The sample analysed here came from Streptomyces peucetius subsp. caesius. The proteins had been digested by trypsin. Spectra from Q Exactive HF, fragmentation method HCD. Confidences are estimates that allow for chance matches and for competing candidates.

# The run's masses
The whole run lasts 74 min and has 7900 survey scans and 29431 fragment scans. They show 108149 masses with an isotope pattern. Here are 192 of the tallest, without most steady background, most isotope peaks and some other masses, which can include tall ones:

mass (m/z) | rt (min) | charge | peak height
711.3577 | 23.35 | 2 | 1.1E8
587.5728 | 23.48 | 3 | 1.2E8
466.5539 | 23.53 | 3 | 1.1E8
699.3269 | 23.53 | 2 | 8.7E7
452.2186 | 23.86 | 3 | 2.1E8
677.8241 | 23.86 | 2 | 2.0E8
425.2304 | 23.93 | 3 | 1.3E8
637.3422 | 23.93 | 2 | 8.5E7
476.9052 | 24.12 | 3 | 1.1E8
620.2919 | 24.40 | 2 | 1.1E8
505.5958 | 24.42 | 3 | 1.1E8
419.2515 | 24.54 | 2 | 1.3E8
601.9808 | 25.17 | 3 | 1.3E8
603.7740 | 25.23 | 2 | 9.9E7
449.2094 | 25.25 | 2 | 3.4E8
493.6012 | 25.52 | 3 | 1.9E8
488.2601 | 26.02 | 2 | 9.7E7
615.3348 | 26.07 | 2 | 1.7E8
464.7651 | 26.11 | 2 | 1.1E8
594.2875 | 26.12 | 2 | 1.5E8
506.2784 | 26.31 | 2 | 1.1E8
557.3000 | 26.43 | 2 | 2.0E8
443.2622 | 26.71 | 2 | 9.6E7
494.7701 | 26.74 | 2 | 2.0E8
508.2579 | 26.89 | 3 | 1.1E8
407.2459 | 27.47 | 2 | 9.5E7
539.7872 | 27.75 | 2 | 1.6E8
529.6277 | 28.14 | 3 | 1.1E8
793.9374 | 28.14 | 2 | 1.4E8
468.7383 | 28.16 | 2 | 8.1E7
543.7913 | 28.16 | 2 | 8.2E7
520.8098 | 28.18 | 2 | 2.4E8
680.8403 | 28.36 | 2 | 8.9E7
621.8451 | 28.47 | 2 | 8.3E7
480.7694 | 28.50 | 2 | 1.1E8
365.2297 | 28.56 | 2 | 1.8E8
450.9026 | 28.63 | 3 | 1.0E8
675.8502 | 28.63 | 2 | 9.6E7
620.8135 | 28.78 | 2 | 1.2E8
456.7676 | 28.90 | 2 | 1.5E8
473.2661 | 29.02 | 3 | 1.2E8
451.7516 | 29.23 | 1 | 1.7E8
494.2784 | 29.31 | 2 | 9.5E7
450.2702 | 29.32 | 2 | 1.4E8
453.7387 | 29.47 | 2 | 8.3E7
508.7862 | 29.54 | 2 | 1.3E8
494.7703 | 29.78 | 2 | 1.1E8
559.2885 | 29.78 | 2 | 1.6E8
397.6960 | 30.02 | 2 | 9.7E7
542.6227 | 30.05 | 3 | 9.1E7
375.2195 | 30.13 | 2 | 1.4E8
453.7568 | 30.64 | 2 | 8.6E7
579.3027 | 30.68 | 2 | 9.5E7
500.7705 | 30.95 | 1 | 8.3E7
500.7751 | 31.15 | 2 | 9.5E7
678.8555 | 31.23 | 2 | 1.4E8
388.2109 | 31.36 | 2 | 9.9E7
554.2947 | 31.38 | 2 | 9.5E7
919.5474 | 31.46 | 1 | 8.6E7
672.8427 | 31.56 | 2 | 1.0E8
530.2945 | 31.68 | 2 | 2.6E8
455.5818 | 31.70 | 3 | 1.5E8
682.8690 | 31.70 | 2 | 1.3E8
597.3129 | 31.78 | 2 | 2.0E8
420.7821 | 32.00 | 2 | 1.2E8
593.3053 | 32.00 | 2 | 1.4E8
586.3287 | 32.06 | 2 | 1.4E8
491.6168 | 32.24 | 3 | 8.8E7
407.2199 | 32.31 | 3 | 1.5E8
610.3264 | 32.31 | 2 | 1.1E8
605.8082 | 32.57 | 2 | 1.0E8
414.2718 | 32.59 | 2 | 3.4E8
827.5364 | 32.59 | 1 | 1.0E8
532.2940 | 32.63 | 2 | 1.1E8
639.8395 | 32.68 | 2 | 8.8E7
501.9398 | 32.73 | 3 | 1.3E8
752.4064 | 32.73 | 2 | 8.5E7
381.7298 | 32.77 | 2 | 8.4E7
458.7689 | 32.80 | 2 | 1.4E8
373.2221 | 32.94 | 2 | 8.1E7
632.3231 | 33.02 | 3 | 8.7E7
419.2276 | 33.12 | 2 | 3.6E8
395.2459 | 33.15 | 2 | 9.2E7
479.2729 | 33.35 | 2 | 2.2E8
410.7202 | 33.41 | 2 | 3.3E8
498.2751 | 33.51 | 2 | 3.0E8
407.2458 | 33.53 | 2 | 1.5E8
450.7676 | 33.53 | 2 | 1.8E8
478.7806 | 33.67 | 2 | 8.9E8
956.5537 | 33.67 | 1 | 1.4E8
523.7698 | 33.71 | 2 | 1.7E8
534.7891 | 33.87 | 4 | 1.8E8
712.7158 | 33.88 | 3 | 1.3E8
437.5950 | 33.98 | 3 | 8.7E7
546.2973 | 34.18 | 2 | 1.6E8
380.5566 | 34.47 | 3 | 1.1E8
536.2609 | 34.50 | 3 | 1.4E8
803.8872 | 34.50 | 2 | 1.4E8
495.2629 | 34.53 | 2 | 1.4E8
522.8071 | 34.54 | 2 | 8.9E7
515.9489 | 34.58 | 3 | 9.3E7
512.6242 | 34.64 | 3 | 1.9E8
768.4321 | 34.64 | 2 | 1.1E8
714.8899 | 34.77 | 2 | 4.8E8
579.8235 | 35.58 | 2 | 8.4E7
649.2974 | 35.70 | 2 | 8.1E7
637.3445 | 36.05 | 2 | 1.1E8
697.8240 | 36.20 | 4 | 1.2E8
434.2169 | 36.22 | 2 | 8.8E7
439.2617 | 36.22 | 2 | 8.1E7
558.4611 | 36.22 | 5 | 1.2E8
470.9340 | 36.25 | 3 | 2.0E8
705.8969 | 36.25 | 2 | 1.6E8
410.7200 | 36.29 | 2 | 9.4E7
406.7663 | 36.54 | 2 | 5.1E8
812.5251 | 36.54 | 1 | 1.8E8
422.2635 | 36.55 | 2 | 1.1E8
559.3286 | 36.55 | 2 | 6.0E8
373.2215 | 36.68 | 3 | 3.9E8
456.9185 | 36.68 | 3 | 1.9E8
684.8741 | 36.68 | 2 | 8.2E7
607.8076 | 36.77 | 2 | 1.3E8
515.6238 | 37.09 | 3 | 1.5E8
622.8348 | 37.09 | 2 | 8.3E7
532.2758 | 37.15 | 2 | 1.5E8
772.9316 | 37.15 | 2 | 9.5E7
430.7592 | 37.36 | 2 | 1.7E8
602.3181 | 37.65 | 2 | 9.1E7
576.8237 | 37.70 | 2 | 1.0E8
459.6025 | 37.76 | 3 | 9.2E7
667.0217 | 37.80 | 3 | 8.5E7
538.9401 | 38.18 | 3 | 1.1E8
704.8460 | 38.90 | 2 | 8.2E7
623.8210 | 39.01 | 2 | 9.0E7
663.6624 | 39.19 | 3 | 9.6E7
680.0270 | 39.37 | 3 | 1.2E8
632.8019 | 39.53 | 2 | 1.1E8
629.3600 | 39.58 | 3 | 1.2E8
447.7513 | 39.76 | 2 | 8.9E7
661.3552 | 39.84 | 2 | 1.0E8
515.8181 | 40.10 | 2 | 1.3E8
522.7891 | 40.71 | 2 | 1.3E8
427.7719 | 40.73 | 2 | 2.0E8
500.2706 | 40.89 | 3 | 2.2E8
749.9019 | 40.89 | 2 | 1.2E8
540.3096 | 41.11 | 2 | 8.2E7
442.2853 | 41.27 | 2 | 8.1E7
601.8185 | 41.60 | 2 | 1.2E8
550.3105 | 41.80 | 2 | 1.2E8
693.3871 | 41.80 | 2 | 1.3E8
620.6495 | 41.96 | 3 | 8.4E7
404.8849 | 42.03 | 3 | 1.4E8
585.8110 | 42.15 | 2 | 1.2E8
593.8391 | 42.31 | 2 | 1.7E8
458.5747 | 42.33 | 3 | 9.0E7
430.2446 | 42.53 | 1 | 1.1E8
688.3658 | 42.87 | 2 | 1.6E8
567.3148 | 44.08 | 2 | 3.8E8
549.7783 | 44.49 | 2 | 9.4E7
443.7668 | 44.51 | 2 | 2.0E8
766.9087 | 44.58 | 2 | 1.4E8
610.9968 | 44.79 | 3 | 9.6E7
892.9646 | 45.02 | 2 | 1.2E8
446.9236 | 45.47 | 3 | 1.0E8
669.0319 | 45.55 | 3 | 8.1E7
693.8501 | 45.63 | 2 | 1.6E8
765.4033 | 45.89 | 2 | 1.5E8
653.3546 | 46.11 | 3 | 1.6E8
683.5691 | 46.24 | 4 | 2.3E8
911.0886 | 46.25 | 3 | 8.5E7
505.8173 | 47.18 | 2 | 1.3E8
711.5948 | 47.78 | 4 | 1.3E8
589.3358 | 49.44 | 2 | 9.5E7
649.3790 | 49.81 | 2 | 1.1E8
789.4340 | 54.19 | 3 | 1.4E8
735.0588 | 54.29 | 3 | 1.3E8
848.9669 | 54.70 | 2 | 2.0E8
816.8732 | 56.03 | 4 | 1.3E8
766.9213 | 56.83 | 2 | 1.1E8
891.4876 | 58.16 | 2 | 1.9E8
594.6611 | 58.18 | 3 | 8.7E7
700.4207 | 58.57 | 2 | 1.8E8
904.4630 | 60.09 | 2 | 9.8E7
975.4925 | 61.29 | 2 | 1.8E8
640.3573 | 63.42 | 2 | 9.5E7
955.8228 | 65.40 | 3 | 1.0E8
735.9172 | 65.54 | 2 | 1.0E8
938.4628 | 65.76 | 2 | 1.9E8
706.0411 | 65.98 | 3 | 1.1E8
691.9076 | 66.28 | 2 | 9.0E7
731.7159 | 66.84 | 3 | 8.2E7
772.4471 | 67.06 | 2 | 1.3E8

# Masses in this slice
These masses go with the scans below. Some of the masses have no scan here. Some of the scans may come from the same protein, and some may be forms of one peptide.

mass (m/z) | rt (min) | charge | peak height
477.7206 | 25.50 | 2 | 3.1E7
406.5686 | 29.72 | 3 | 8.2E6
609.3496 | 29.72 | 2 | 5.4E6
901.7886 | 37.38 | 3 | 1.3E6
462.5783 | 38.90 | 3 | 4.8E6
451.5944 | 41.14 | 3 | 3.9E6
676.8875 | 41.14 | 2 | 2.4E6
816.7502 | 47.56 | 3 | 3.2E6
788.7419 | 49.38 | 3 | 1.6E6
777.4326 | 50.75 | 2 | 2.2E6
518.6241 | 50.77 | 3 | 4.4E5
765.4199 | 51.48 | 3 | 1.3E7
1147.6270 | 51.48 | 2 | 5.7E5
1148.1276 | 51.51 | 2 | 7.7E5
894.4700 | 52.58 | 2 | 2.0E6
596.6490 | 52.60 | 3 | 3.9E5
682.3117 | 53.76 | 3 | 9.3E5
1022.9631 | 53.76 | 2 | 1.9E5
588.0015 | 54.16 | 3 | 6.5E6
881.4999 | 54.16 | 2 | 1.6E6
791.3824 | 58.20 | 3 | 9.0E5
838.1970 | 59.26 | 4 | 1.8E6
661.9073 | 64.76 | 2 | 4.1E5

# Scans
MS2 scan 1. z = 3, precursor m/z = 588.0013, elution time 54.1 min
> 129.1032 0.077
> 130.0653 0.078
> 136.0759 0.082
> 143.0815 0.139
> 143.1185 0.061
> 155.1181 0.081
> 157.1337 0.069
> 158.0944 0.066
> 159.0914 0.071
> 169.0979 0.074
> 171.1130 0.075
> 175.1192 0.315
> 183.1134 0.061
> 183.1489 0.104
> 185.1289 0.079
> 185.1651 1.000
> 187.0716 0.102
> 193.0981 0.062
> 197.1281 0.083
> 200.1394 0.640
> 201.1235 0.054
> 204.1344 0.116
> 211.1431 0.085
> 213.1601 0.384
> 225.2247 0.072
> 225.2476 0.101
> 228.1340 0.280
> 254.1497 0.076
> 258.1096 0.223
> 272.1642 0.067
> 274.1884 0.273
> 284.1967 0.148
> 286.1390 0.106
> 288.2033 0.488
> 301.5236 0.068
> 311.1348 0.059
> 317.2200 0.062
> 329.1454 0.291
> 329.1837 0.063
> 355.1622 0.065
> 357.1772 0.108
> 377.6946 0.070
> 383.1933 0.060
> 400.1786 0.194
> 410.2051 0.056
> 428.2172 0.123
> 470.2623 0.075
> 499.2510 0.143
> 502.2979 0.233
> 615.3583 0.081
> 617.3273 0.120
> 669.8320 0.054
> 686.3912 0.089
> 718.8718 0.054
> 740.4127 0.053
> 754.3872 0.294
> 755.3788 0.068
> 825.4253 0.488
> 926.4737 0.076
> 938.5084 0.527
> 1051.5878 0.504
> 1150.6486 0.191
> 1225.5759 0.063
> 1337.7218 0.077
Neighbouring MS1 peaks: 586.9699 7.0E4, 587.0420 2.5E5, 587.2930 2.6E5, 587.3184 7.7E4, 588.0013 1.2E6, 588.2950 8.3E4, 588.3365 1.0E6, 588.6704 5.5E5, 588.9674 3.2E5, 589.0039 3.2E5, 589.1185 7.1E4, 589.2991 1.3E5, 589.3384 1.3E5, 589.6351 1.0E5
Likeliest peptide: VIAAADAVILAHDVEVR
How sure: 0.99
Could also be: none in contention
Source protein: Fructose-specific PTS transporter subunit EIIC (OGH68_01945, A0ABY6I069)
Labelled peaks: 175.1192 y1, 274.1884 y2, 502.2979 y4, 617.3273 y5, 754.3872 y6, 377.6946 y6(2+), 825.4253 y7, 938.5084 y8, 1051.5878 y9, 1150.6486 y10, 213.1601 b2, 284.1967 b3, 158.0944 y1-NH3, 185.1651 a2, 143.0815 internal-AA, 143.1185 internal-AV-CO, 157.1337 internal-IA-CO, 171.1130 internal-AV, 185.1289 internal-IA, 187.0716 internal-AD, 258.1096 internal-AAD, 286.1390 internal-DAV, 329.1454 internal-AAAD, 357.1772 internal-ADAV

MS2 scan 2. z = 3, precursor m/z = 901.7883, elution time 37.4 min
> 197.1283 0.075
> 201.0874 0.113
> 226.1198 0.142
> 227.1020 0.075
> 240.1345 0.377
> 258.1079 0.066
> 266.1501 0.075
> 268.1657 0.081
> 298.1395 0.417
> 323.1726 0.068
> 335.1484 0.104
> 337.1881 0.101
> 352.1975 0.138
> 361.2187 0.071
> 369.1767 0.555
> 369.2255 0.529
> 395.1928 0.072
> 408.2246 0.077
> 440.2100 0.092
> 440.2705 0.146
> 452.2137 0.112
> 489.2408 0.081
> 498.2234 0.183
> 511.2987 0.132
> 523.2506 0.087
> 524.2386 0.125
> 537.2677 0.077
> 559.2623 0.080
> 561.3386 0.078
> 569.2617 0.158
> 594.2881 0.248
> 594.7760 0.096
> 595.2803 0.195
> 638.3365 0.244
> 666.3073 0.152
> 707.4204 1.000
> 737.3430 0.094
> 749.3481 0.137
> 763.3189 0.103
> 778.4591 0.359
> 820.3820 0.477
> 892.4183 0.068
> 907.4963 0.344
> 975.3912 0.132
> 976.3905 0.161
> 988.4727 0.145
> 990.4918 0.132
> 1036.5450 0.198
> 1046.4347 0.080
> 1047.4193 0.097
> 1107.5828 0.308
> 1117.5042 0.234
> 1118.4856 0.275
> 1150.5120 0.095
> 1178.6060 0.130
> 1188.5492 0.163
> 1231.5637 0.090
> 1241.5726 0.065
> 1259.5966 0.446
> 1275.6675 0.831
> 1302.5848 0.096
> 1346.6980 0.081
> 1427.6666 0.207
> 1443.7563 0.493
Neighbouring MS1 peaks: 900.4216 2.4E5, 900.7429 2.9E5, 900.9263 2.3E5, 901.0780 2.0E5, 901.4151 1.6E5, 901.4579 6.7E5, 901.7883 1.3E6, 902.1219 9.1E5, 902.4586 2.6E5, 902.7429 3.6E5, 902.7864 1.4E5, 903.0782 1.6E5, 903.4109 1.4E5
Likeliest peptide: APAEPQPEPAEAAPAPAAEEAPVAAPPR isolated at M+1
How sure: 0.98
Could also be: none in contention
Labelled peaks: 369.2255 y3, 511.2987 y5, 707.4204 y7, 778.4591 y8, 907.4963 y9, 1036.5450 y10, 1107.5828 y11, 1178.6060 y12, 1275.6675 y13, 638.3365 y13(2+), 1346.6980 y14, 1443.7563 y15, 240.1345 b3, 369.1767 b4, 594.2881 b6, 820.3820 b8, 988.4727 b10, 1117.5042 b11, 1188.5492 b12, 1259.5966 b13, 1427.6666 b15, 352.1975 y3-NH3, 1241.5726 b13-H2O, 197.1283 internal-PV, 201.0874 internal-AE, 226.1198 internal-PQ, 227.1020 internal-EP, 266.1501 internal-PAP, 268.1657 internal-APV, 298.1395 internal-PAE, 323.1726 internal-PQP, 337.1881 internal-APAP, 395.1928 internal-PAEP, 408.2246 internal-PAPAA, 440.2100 internal-PAEAA, 452.2137 internal-EPQP, 523.2506 internal-PAEPQ, 524.2386 internal-PEPAE, 537.2677 internal-PAEAAP

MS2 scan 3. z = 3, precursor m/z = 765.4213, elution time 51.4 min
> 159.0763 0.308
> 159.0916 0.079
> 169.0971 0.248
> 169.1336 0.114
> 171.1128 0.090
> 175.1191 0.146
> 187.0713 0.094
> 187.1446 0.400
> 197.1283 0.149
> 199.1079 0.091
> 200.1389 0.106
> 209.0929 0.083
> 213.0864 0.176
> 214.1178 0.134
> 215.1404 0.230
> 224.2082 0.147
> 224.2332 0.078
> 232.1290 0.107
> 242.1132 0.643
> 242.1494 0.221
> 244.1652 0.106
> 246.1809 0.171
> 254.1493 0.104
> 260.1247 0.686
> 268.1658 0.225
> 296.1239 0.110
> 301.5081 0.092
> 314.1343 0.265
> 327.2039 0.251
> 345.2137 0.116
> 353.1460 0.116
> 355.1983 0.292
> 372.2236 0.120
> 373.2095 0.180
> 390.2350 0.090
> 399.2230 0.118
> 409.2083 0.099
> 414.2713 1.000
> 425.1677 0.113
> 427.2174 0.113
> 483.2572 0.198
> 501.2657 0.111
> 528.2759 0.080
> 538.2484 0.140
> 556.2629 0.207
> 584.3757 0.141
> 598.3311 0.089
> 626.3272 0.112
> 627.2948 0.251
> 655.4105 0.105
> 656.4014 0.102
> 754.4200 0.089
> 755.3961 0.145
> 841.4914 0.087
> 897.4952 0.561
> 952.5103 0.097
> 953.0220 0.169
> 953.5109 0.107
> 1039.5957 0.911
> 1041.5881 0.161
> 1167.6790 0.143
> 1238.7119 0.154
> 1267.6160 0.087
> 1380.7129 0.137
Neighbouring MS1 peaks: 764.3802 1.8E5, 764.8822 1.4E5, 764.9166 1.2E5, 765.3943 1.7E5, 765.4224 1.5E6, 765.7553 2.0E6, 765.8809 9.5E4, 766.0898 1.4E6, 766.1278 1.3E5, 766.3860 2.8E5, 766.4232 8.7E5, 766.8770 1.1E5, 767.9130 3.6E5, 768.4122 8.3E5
Likeliest peptide: TGTLQPDTLEAKPTWAGLPAVK
How sure: 0.99
Could also be: none in contention
Labelled peaks: 246.1809 y2, 414.2713 y4, 584.3757 y6, 655.4105 y7, 841.4914 y8, 1039.5957 y10, 1167.6790 y11, 1238.7119 y12, 897.4952 y17(2+), 159.0763 b2, 260.1247 b3, 373.2095 b4, 501.2657 b5, 952.5103 y18-H2O(2+), 953.0220 y18-NH3(2+), 242.1132 b3-H2O, 355.1983 b4-H2O, 483.2572 b5-H2O, 232.1290 a3, 345.2137 a4, 169.0971 internal-PA, 171.1128 internal-GL, 187.1446 internal-TL-CO, 197.1283 internal-TL-H2O, 199.1079 internal-PT, 200.1389 internal-AK, 213.0864 internal-PD, 215.1404 internal-TL, 242.1494 internal-LQ, 268.1658 internal-GLP, 296.1239 internal-PDT-H2O, 314.1343 internal-PDT, 327.2039 internal-KPT, 427.2174 internal-PDTL, 556.2629 internal-PDTLE, 626.3272 internal-PTWAGL, 627.2948 internal-PDTLEA, 159.0916 Imm-W

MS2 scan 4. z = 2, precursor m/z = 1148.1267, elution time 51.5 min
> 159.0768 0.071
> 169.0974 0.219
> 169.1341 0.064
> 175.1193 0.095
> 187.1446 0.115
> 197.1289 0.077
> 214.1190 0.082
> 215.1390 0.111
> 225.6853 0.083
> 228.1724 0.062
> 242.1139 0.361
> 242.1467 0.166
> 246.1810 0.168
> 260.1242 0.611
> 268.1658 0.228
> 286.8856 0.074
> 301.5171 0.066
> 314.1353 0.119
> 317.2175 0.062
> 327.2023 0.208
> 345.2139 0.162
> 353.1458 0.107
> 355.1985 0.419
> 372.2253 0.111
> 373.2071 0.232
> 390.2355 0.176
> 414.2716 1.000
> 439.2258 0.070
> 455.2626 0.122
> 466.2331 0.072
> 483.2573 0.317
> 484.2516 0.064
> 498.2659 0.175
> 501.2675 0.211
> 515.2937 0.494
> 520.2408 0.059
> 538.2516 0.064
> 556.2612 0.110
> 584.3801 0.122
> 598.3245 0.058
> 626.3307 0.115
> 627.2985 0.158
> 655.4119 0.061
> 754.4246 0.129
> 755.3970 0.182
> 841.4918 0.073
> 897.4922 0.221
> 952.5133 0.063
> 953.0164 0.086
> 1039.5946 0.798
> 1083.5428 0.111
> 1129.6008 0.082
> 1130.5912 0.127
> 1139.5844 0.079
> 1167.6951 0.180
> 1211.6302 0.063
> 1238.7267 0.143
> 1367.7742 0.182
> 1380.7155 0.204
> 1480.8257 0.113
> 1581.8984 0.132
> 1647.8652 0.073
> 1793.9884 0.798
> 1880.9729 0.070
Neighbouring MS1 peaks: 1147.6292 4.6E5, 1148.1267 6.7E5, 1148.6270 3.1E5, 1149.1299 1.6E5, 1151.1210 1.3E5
Likeliest peptide: TGTLQPDTLEAKPTWAGLPAVK isolated at M+1
How sure: 0.99
Could also be: none in contention
Labelled peaks: 246.1810 y2, 317.2175 y3, 414.2716 y4, 584.3801 y6, 655.4119 y7, 841.4918 y8, 1039.5946 y10, 1167.6951 y11, 1238.7267 y12, 1367.7742 y13, 1581.8984 y15, 1793.9884 y17, 897.4922 y17(2+), 159.0768 b2, 260.1242 b3, 373.2071 b4, 501.2675 b5, 598.3245 b6, 1880.9729 b18, 228.1724 y2-H2O, 952.5133 y18-H2O(2+), 953.0164 y18-NH3(2+), 242.1139 b3-H2O, 355.1985 b4-H2O, 483.2573 b5-H2O, 345.2139 a4, 169.0974 internal-PA, 187.1446 internal-TL-CO, 197.1289 internal-TL-H2O, 215.1390 internal-TL, 268.1658 internal-GLP, 314.1353 internal-PDT, 327.2023 internal-KPT, 556.2612 internal-PDTLE, 626.3307 internal-PTWAGL, 627.2985 internal-PDTLEA

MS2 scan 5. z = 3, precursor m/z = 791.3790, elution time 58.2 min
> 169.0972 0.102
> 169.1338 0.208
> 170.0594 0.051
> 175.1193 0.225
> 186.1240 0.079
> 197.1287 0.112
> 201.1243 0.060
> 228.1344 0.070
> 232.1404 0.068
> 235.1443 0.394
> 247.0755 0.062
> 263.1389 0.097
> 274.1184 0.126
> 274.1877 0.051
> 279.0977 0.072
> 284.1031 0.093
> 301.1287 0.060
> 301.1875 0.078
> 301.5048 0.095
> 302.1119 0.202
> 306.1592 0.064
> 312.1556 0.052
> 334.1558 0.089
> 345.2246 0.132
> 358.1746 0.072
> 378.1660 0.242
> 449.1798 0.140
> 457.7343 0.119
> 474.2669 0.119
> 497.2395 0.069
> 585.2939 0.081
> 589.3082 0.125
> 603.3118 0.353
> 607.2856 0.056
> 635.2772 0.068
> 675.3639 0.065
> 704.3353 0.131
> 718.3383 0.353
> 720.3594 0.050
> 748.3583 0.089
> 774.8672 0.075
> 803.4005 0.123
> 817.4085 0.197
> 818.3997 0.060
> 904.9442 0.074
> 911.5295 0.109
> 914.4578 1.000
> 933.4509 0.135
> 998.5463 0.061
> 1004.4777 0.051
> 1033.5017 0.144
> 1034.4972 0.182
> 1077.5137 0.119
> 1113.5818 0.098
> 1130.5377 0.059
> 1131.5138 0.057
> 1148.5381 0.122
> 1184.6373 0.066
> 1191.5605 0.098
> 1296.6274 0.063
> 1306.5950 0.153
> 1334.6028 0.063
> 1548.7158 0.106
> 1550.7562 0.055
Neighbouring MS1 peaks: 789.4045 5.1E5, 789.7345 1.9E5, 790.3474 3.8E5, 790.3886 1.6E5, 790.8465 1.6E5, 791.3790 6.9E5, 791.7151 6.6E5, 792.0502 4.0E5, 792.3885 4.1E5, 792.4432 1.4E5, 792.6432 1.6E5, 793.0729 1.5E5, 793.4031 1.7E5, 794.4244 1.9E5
Likeliest peptide: VYDWFLGGKDNYPVDEELGR
How sure: 0.99
Could also be: none in contention
Source protein: SAM-dependent methyltransferase (OGH68_32110, A0ABY6IF49)
Labelled peaks: 175.1193 y1, 232.1404 y2, 345.2246 y3, 474.2669 y4, 603.3118 y5, 718.3383 y6, 817.4085 y7, 914.4578 y8, 457.7343 y8(2+), 1077.5137 y9, 1191.5605 y10, 1306.5950 y11, 1548.7158 y14, 774.8672 y14(2+), 904.9442 y16(2+), 263.1389 b2, 378.1660 b3, 585.2939 y5-H2O, 235.1443 a2, 169.1338 internal-PV-CO, 186.1240 internal-GK, 197.1287 internal-PV, 228.1344 internal-LGG, 274.1184 internal-DW-CO, 279.0977 internal-YD, 302.1119 internal-DW, 306.1592 internal-WF-CO, 312.1556 internal-PVD, 334.1558 internal-WF, 358.1746 internal-KDN, 449.1798 internal-DWF

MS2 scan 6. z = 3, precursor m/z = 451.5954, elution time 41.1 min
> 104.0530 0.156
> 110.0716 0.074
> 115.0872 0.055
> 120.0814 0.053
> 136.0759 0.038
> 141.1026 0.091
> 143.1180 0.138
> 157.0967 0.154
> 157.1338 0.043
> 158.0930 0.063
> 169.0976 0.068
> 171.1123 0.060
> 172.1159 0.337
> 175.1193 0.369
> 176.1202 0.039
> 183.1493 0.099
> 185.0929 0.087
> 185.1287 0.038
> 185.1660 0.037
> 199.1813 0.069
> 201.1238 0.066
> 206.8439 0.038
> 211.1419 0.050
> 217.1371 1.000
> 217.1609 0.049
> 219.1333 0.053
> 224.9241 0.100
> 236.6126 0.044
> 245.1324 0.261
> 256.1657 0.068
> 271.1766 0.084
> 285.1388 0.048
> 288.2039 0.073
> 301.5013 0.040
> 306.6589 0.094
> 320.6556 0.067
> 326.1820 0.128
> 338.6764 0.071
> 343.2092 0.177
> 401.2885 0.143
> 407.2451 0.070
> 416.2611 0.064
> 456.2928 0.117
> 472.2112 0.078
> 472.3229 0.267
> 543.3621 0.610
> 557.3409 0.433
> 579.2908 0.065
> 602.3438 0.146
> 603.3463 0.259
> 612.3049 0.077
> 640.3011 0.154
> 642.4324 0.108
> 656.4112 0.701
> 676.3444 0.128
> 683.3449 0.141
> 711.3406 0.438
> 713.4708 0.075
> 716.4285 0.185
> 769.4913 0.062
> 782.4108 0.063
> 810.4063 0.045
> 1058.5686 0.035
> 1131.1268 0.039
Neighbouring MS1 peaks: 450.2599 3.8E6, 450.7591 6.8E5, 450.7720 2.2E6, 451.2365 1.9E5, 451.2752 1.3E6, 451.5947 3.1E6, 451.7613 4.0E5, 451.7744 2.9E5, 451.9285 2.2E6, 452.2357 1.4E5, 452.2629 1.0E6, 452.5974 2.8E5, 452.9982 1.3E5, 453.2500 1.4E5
Likeliest peptide: AERDPAAVAALIR
How sure: 0.99
Could also be: none in contention
Source protein: Fructose-specific PTS transporter subunit EIIC (OGH68_01945, A0ABY6I069)
Labelled peaks: 175.1193 y1, 288.2039 y2, 401.2885 y3, 472.3229 y4, 543.3621 y5, 642.4324 y6, 713.4708 y7, 472.2112 b4, 236.6126 b4(2+), 285.1388 b5(2+), 640.3011 b6, 320.6556 b6(2+), 711.3406 b7, 810.4063 b8, 158.0930 y1-NH3, 271.1766 y2-NH3, 683.3449 a7, 256.1657 internal-AAL, 176.1202 y1 iso1
Another precursor seems to contribute: MIVTLPAR, charge 2, m/z 450.77; its peaks: 245.1324 b2, 343.2092 y3, 456.2928 y4, 557.3409 y5, 656.4112 y6, 769.4913 y7

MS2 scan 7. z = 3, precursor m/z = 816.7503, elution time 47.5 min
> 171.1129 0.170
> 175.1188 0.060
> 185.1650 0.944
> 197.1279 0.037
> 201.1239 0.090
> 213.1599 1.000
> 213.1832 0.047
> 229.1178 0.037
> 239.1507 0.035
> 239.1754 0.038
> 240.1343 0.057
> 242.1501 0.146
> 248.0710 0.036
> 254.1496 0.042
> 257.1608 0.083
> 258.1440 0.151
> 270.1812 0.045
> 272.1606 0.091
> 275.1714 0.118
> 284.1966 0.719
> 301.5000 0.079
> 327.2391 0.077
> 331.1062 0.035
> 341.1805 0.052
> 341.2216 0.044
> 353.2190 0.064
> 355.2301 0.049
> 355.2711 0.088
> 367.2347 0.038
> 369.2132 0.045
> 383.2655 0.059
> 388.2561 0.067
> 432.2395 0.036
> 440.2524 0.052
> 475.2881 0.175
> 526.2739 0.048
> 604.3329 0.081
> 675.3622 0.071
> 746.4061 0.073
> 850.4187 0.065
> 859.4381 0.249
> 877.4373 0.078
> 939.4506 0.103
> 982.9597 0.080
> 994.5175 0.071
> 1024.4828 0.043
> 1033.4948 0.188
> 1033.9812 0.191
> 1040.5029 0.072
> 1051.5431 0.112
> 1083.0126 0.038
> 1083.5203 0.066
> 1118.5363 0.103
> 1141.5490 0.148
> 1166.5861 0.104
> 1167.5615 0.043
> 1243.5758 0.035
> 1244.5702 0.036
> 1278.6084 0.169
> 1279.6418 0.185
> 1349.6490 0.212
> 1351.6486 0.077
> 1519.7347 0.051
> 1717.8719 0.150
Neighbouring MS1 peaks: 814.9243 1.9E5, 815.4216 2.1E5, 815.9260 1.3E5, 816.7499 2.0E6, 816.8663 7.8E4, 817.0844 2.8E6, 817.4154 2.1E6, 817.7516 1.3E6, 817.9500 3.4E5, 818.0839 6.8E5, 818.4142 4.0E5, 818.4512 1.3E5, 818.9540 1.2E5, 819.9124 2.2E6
Likeliest peptide: IVAVTSC[Carbamidomethyl]PTGIAHTYMAAESLQK
How sure: 0.99
Could also be: none in contention
Source protein: Fructose-specific PTS transporter subunit EIIC (OGH68_01945, A0ABY6I069)
Labelled peaks: 275.1714 y2, 388.2561 y3, 475.2881 y4, 604.3329 y5, 675.3622 y6, 746.4061 y7, 877.4373 y8, 1040.5029 y9, 1141.5490 y10, 1278.6084 y11, 1349.6490 y12, 1519.7347 y14, 1717.8719 y16, 859.4381 y16(2+), 939.4506 y17(2+), 982.9597 y18(2+), 1033.4948 y19(2+), 1083.0126 y20(2+), 1118.5363 y21(2+), 213.1599 b2, 284.1966 b3, 383.2655 b4, 257.1608 y2-H2O, 258.1440 y2-NH3, 850.4187 y16-H2O(2+), 1024.4828 y19-H2O(2+), 185.1650 a2, 355.2711 a4, 171.1129 internal-VA, 201.1239 internal-VT, 242.1501 internal-LQ, 248.0710 internal-SC[Carbamidomethyl], 254.1496 internal-AVT-H2O, 270.1812 internal-VAV, 272.1606 internal-AVT, 369.2132 internal-PTGI, 440.2524 internal-PTGIA, 1083.5203 y20(2+) iso1

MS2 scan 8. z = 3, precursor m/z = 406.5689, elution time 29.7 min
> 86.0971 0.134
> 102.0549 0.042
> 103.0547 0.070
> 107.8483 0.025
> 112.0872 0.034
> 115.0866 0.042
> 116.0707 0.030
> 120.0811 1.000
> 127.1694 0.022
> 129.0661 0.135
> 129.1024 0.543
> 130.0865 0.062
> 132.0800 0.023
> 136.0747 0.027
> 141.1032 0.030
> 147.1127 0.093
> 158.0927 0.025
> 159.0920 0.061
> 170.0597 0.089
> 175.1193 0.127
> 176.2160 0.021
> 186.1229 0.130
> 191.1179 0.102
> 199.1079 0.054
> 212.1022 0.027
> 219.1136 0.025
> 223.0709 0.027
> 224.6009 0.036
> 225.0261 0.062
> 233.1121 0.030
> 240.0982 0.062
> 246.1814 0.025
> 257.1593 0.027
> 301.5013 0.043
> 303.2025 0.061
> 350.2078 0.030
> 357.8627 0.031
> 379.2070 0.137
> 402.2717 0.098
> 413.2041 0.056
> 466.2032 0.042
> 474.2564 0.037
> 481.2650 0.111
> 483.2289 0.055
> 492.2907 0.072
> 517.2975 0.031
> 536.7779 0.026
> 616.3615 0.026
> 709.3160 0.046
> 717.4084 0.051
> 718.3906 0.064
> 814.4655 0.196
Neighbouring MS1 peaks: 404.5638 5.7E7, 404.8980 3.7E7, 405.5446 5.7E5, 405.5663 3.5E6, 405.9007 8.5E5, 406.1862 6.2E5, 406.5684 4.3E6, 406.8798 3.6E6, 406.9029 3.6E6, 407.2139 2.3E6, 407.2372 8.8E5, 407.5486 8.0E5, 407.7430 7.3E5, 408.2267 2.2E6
Likeliest peptide: FAGKPTVDVGVK
How sure: 0.99
Could also be: none in contention
Source protein: Fructose-specific PTS transporter subunit EIIC (OGH68_01945, A0ABY6I069)
Labelled peaks: 147.1127 y1, 246.1814 y2, 303.2025 y3, 402.2717 y4, 517.2975 y5, 616.3615 y6, 717.4084 y7, 814.4655 y8, 219.1136 b2, 129.1024 y1-H2O, 130.0865 y1-NH3, 350.2078 y7-H2O(2+), 191.1179 a2, 129.0661 internal-AG, 186.1229 internal-GK, 199.1079 internal-PT, 257.1593 internal-AGK, 413.2041 internal-PTVD, 120.0811 Imm-F

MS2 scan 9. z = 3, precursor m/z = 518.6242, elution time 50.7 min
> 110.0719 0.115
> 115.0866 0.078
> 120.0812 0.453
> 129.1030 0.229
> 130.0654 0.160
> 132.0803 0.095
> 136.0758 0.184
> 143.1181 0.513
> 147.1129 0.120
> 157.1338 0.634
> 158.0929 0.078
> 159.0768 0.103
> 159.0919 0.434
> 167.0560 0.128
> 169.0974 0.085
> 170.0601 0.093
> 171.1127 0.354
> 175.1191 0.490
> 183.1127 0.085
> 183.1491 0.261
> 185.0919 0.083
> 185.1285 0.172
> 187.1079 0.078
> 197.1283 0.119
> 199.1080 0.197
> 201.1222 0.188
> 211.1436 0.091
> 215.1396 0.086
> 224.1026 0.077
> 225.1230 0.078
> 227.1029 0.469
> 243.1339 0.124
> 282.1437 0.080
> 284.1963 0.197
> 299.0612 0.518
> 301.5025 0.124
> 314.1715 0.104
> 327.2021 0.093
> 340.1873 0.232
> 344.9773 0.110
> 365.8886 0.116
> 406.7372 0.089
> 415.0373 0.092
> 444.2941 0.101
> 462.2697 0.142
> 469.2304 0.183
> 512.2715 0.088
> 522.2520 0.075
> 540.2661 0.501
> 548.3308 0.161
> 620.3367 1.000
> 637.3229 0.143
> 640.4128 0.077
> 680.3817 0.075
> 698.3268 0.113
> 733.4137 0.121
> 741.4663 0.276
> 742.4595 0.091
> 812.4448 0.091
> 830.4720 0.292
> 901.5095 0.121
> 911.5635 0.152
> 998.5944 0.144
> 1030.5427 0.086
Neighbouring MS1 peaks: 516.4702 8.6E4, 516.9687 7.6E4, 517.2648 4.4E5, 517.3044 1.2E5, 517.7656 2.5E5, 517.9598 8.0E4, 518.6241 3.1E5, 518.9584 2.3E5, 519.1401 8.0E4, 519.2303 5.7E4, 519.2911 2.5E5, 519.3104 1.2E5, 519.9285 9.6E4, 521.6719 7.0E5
Likeliest peptide: ALPELEAPITGSSIR
How sure: 0.98
Could also be: none in contention
Labelled peaks: 175.1191 y1, 462.2697 y4, 620.3367 y6, 733.4137 y7, 830.4720 y8, 901.5095 y9, 185.1285 b2, 158.0929 y1-NH3, 406.7372 y8-H2O(2+), 157.1338 a2, 314.1715 internal-LEA, 340.1873 internal-LPE, 469.2304 internal-PELE, 540.2661 internal-PELEA, 637.3229 internal-PELEAP

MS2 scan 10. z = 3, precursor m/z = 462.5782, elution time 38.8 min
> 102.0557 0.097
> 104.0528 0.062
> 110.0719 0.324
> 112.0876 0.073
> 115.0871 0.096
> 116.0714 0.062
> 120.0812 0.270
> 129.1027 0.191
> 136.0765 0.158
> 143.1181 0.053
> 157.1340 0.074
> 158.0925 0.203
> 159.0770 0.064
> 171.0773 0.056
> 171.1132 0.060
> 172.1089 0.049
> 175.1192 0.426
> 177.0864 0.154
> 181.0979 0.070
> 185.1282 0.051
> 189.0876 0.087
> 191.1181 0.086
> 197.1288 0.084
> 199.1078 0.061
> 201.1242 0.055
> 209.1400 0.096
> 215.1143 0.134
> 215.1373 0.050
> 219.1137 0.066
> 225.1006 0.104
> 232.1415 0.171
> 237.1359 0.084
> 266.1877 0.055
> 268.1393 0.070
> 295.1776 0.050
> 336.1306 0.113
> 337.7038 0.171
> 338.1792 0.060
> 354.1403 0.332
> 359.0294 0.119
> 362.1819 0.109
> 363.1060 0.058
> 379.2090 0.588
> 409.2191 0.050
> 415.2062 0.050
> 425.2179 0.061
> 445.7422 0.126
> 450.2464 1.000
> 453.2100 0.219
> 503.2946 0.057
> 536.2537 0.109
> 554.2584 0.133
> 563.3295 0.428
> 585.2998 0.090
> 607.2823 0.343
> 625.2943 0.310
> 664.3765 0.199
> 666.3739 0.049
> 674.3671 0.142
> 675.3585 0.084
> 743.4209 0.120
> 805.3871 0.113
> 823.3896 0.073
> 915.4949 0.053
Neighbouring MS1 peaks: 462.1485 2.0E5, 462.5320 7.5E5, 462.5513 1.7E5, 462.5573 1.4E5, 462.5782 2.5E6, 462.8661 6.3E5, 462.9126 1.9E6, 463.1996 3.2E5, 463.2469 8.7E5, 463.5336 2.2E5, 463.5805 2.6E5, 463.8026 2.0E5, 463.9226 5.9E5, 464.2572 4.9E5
Likeliest peptide: SEHVTAPTLAFGR
How sure: 0.99
Could also be: none in contention
Source protein: Fructose-specific PTS transporter subunit EIIC (OGH68_01945, A0ABY6I069)
Labelled peaks: 175.1192 y1, 232.1415 y2, 379.2090 y3, 450.2464 y4, 563.3295 y5, 664.3765 y6, 354.1403 b3, 453.2100 b4, 554.2584 b5, 625.2943 b6, 823.3896 b8, 158.0925 y1-NH3, 215.1143 y2-NH3, 362.1819 y3-NH3, 743.4209 y7-H2O, 336.1306 b3-H2O, 607.2823 b6-H2O, 805.3871 b8-H2O, 189.0876 a2, 425.2179 a4, 157.1340 internal-LA-CO, 171.1132 internal-PT-CO, 181.0979 internal-PT-H2O, 185.1282 internal-LA, 191.1181 internal-AF-CO, 197.1288 internal-TL-H2O, 199.1078 internal-PT, 201.1242 internal-VT, 209.1400 internal-HV-CO, 215.1373 internal-TL, 219.1137 internal-AF, 237.1359 internal-HV, 409.2191 internal-HVTA, 102.0557 Imm-E, 110.0719 Imm-H, 112.0876 Imm-R-NH3, 120.0812 Imm-F

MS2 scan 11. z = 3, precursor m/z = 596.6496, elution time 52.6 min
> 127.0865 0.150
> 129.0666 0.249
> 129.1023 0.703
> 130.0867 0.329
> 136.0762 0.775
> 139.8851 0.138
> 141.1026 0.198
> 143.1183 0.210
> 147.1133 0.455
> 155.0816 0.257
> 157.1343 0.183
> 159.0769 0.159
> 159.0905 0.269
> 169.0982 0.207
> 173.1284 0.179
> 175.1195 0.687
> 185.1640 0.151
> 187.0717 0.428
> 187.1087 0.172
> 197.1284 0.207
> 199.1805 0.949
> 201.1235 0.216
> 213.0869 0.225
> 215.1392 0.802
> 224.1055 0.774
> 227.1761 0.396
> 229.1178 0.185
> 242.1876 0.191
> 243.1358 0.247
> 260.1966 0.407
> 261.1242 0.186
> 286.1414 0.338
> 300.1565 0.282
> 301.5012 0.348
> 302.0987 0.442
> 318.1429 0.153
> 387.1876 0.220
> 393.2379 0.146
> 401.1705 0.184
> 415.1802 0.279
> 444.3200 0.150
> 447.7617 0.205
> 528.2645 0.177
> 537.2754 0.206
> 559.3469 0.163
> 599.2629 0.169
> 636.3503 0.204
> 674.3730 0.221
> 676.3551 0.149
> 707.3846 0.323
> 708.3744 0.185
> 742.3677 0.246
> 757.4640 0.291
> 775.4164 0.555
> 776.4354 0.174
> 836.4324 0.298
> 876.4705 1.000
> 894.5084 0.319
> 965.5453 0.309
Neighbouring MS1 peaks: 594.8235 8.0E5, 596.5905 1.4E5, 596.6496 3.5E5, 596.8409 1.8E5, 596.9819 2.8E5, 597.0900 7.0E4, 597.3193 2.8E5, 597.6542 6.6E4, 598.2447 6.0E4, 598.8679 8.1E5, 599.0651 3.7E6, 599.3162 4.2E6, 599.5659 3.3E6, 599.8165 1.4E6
Likeliest peptide: LLDGEVDAVTTDDAILK
How sure: 0.99
Could also be: none in contention
Labelled peaks: 147.1133 y1, 260.1966 y2, 444.3200 y4, 559.3469 y5, 674.3730 y6, 775.4164 y7, 876.4705 y8, 227.1761 b2, 528.2645 b5, 742.3677 b7, 129.1023 y1-H2O, 130.0867 y1-NH3, 242.1876 y2-H2O, 199.1805 a2, 286.1414 internal-LDG, 300.1565 internal-DAI, 302.0987 internal-DGE, 387.1876 internal-DAVT, 401.1705 internal-DGEV, 415.1802 internal-LDGE

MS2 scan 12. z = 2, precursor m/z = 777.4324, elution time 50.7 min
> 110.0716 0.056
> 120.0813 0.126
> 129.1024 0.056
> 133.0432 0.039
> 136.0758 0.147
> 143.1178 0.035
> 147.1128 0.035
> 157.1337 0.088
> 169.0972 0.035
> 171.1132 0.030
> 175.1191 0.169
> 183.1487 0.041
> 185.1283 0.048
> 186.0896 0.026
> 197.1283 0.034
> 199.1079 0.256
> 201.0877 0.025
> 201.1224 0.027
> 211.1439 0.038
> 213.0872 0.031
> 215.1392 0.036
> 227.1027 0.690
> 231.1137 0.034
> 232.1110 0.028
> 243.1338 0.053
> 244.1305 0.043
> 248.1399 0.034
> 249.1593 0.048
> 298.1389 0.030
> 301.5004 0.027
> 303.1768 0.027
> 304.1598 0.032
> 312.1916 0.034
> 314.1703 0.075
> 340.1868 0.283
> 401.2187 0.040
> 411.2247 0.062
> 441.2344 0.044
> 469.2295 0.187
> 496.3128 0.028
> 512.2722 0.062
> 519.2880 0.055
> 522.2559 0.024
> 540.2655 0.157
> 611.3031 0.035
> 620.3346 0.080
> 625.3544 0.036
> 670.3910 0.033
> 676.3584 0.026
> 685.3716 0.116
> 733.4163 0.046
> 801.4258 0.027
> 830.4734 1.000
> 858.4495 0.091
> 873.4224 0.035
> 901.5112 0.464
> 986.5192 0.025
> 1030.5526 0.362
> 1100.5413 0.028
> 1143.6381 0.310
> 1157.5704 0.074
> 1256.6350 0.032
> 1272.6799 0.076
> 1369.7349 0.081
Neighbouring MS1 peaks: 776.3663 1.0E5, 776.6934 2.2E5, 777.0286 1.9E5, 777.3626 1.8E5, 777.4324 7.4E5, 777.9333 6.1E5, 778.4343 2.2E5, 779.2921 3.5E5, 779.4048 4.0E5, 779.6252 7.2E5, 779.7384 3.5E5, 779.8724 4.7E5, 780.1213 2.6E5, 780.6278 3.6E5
Same neutral mass as scan 9, at another charge and at about the same time. Shared peaks include scan 9's b2, y1, y6, y7, y8 and y9.
Likeliest peptide: ALPELEAPITGSSIR
How sure: 0.99
Could also be: none in contention
Labelled peaks: 175.1191 y1, 519.2880 y5, 620.3346 y6, 733.4163 y7, 830.4734 y8, 901.5112 y9, 1030.5526 y10, 1143.6381 y11, 1272.6799 y12, 1369.7349 y13, 685.3716 y13(2+), 185.1283 b2, 411.2247 b4, 676.3584 y13-H2O(2+), 157.1337 a2, 169.0972 internal-AP, 183.1487 internal-LP-CO, 197.1283 internal-IT-H2O, 199.1079 internal-PE-CO, 201.0877 internal-EA, 201.1224 internal-SI, 211.1439 internal-LP, 215.1392 internal-IT, 227.1027 internal-PE, 243.1338 internal-EL, 298.1389 internal-EAP, 312.1916 internal-PIT, 314.1703 internal-LEA, 340.1868 internal-LPE, 469.2295 internal-PELE, 540.2655 internal-PELEA

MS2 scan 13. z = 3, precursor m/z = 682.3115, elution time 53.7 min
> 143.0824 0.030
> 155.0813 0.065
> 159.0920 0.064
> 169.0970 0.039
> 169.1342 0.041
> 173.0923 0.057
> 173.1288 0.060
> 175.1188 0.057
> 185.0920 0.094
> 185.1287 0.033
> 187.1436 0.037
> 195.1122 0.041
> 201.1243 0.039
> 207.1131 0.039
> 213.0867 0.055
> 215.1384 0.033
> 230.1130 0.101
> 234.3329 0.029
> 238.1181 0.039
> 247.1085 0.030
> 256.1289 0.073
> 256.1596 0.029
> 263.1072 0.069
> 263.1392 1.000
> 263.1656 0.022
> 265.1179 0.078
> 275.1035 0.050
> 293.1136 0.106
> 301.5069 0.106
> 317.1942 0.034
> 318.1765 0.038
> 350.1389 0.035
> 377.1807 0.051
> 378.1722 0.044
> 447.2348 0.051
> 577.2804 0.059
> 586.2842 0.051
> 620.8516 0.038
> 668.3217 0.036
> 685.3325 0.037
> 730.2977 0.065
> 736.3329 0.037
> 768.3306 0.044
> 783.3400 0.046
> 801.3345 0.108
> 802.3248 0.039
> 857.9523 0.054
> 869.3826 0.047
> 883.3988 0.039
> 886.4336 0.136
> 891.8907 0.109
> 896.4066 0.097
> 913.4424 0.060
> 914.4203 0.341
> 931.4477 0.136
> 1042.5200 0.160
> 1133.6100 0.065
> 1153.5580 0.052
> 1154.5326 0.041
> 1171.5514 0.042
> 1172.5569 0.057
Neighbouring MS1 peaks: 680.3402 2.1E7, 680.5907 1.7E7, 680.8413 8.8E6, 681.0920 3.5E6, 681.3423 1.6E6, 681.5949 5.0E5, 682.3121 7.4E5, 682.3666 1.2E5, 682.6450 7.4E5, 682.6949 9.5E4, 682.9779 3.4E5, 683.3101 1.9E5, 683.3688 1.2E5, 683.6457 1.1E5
Likeliest peptide: EAERDEALKEYEGFDPF
How sure: 0.90
Could also be: none in contention
Labelled peaks: 263.1392 y2, 378.1722 y3, 730.2977 b6, 801.3345 b7, 914.4203 b8, 1042.5200 b9, 1171.5514 b10, 586.2842 b10(2+), 891.8907 b15(2+), 783.3400 b7-H2O, 896.4066 b8-H2O, 1153.5580 b10-H2O, 1154.5326 b10-NH3, 577.2804 b10-H2O(2+), 173.0923 a2, 185.0920 internal-DP-CO, 185.1287 internal-AL, 213.0867 internal-DP, 265.1179 internal-EY-CO, 275.1035 internal-EY-H2O, 293.1136 internal-EY, 1172.5569 b10 iso1

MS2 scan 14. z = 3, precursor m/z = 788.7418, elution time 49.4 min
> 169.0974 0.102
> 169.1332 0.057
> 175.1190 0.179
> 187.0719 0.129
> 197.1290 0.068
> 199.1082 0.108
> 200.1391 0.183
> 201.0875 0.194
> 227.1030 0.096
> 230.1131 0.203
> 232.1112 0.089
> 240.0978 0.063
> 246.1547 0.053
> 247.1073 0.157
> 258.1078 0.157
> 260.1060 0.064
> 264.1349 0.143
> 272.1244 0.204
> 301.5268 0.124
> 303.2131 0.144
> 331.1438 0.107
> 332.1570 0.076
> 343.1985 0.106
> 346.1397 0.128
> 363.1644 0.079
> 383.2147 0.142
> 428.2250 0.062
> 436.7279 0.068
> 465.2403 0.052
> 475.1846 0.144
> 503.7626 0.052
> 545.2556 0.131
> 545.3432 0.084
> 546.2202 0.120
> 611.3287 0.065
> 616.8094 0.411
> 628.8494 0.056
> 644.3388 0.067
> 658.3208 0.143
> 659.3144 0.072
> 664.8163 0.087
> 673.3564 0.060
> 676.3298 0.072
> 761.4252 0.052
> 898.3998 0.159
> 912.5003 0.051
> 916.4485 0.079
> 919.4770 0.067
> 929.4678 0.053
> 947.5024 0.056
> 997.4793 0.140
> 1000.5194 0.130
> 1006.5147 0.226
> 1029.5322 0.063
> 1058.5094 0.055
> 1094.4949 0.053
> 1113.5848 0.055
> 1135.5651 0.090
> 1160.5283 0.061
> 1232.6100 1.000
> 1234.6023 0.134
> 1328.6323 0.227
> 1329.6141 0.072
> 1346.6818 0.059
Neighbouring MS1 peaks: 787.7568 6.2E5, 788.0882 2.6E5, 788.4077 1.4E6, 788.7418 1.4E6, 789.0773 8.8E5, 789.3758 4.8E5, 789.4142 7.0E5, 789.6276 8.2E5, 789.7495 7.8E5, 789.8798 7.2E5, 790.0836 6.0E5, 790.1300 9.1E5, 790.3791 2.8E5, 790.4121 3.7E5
Likeliest peptide: unassigned

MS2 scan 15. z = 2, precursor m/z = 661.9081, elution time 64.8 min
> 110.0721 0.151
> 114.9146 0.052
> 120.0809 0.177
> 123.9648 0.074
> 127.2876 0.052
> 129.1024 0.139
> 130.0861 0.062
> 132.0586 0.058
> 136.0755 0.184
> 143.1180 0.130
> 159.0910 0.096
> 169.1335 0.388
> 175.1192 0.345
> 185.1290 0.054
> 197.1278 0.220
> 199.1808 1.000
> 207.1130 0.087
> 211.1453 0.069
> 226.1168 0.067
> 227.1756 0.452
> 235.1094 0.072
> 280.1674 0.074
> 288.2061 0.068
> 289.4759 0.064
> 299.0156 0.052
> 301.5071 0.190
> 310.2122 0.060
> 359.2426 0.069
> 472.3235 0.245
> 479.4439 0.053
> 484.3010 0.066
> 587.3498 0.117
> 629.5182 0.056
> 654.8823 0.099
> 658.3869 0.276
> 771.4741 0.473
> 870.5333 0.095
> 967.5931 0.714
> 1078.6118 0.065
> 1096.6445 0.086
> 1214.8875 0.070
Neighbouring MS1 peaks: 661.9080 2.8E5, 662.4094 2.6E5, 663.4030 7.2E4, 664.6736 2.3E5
Likeliest peptide: LLEPVLADLAIR
How sure: 0.99
Could also be: none in contention
Labelled peaks: 175.1192 y1, 288.2061 y2, 359.2426 y3, 472.3235 y4, 587.3498 y5, 658.3869 y6, 771.4741 y7, 870.5333 y8, 967.5931 y9, 484.3010 y9(2+), 1096.6445 y10, 227.1756 b2, 1078.6118 y10-H2O, 199.1808 a2, 169.1335 internal-PV-CO, 185.1290 internal-LA, 197.1278 internal-PV, 310.2122 internal-PVL

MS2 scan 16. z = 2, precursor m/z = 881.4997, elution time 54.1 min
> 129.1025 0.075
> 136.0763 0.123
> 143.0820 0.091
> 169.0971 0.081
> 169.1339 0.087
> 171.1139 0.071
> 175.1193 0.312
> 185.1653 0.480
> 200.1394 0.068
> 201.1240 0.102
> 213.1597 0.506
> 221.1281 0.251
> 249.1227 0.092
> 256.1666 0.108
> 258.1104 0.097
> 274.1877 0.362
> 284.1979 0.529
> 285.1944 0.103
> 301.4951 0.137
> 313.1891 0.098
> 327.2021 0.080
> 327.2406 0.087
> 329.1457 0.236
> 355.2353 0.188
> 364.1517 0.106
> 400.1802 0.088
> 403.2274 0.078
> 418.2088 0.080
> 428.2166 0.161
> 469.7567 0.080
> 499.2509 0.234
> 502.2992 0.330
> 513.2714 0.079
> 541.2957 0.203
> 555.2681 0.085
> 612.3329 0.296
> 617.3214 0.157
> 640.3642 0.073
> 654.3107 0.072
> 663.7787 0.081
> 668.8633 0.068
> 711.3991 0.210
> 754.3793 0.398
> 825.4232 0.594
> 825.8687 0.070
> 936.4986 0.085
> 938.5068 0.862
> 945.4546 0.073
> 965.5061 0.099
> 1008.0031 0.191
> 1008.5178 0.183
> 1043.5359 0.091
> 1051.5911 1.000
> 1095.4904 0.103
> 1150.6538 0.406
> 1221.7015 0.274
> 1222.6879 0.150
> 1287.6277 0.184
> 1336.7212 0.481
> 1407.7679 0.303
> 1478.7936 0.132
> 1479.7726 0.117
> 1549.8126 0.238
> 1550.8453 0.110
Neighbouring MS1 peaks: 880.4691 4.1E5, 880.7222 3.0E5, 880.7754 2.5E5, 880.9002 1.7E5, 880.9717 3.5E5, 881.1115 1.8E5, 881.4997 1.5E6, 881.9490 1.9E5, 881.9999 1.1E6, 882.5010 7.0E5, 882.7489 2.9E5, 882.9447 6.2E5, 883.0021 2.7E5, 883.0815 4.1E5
Same neutral mass as scan 1, at another charge and at about the same time. Shared peaks include scan 1's y2, y4, y5, y6, y7, y8, y9 and y10.
Likeliest peptide: VIAAADAVILAHDVEVR
How sure: 0.99
Could also be: none in contention
Source protein: Fructose-specific PTS transporter subunit EIIC (OGH68_01945, A0ABY6I069)
Labelled peaks: 175.1193 y1, 274.1877 y2, 403.2274 y3, 502.2992 y4, 617.3214 y5, 754.3793 y6, 825.4232 y7, 938.5068 y8, 469.7567 y8(2+), 1051.5911 y9, 1150.6538 y10, 1221.7015 y11, 1336.7212 y12, 668.8633 y12(2+), 1407.7679 y13, 1478.7936 y14, 1549.8126 y15, 213.1597 b2, 284.1979 b3, 355.2353 b4, 541.2957 b6, 612.3329 b7, 711.3991 b8, 185.1653 a2, 327.2406 a4, 143.0820 internal-AA, 171.1139 internal-AV, 256.1666 internal-IAA, 258.1104 internal-AAD, 327.2021 internal-IAAA, 329.1457 internal-AAAD

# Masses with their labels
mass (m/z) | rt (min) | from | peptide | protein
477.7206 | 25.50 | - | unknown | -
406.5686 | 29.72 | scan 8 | FAGKPTVDVGVK | Fructose-specific PTS transporter subunit EIIC (A0ABY6I069)
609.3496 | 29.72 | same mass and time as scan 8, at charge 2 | FAGKPTVDVGVK | Fructose-specific PTS transporter subunit EIIC (A0ABY6I069)
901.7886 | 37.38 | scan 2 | APAEPQPEPAEAAPAPAAEEAPVAAPPR isolated at M+1 | -
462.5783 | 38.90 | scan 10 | SEHVTAPTLAFGR | Fructose-specific PTS transporter subunit EIIC (A0ABY6I069)
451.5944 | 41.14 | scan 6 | AERDPAAVAALIR | Fructose-specific PTS transporter subunit EIIC (A0ABY6I069)
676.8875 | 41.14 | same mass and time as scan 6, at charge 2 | AERDPAAVAALIR | Fructose-specific PTS transporter subunit EIIC (A0ABY6I069)
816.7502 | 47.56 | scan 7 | IVAVTSC[Carbamidomethyl]PTGIAHTYMAAESLQK | Fructose-specific PTS transporter subunit EIIC (A0ABY6I069)
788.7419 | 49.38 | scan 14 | unknown | -
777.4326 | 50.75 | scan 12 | ALPELEAPITGSSIR | -
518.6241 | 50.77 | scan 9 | ALPELEAPITGSSIR | -
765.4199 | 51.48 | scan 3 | TGTLQPDTLEAKPTWAGLPAVK | -
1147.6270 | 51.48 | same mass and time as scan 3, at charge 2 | TGTLQPDTLEAKPTWAGLPAVK | -
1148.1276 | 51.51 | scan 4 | TGTLQPDTLEAKPTWAGLPAVK isolated at M+1 | -
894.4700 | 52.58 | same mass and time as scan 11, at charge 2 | LLDGEVDAVTTDDAILK | -
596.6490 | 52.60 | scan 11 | LLDGEVDAVTTDDAILK | -
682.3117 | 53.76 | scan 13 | EAERDEALKEYEGFDPF | -
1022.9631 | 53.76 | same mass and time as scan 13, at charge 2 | EAERDEALKEYEGFDPF | -
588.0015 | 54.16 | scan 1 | VIAAADAVILAHDVEVR | Fructose-specific PTS transporter subunit EIIC (A0ABY6I069)
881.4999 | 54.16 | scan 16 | VIAAADAVILAHDVEVR | Fructose-specific PTS transporter subunit EIIC (A0ABY6I069)
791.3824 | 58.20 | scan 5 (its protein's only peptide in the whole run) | VYDWFLGGKDNYPVDEELGR | SAM-dependent methyltransferase (A0ABY6IF49) (rests on one peptide)
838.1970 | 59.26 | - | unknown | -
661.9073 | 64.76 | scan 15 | LLEPVLADLAIR | -

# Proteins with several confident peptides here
- Scans 1, 6, 7, 8, 10 and 16: 5 peptides of Fructose-specific PTS transporter subunit EIIC (OGH68_01945, A0ABY6I069). These scans cover residues 68-80, 132-144, 179-201, 227-243 and 248-259 of its 669 residues.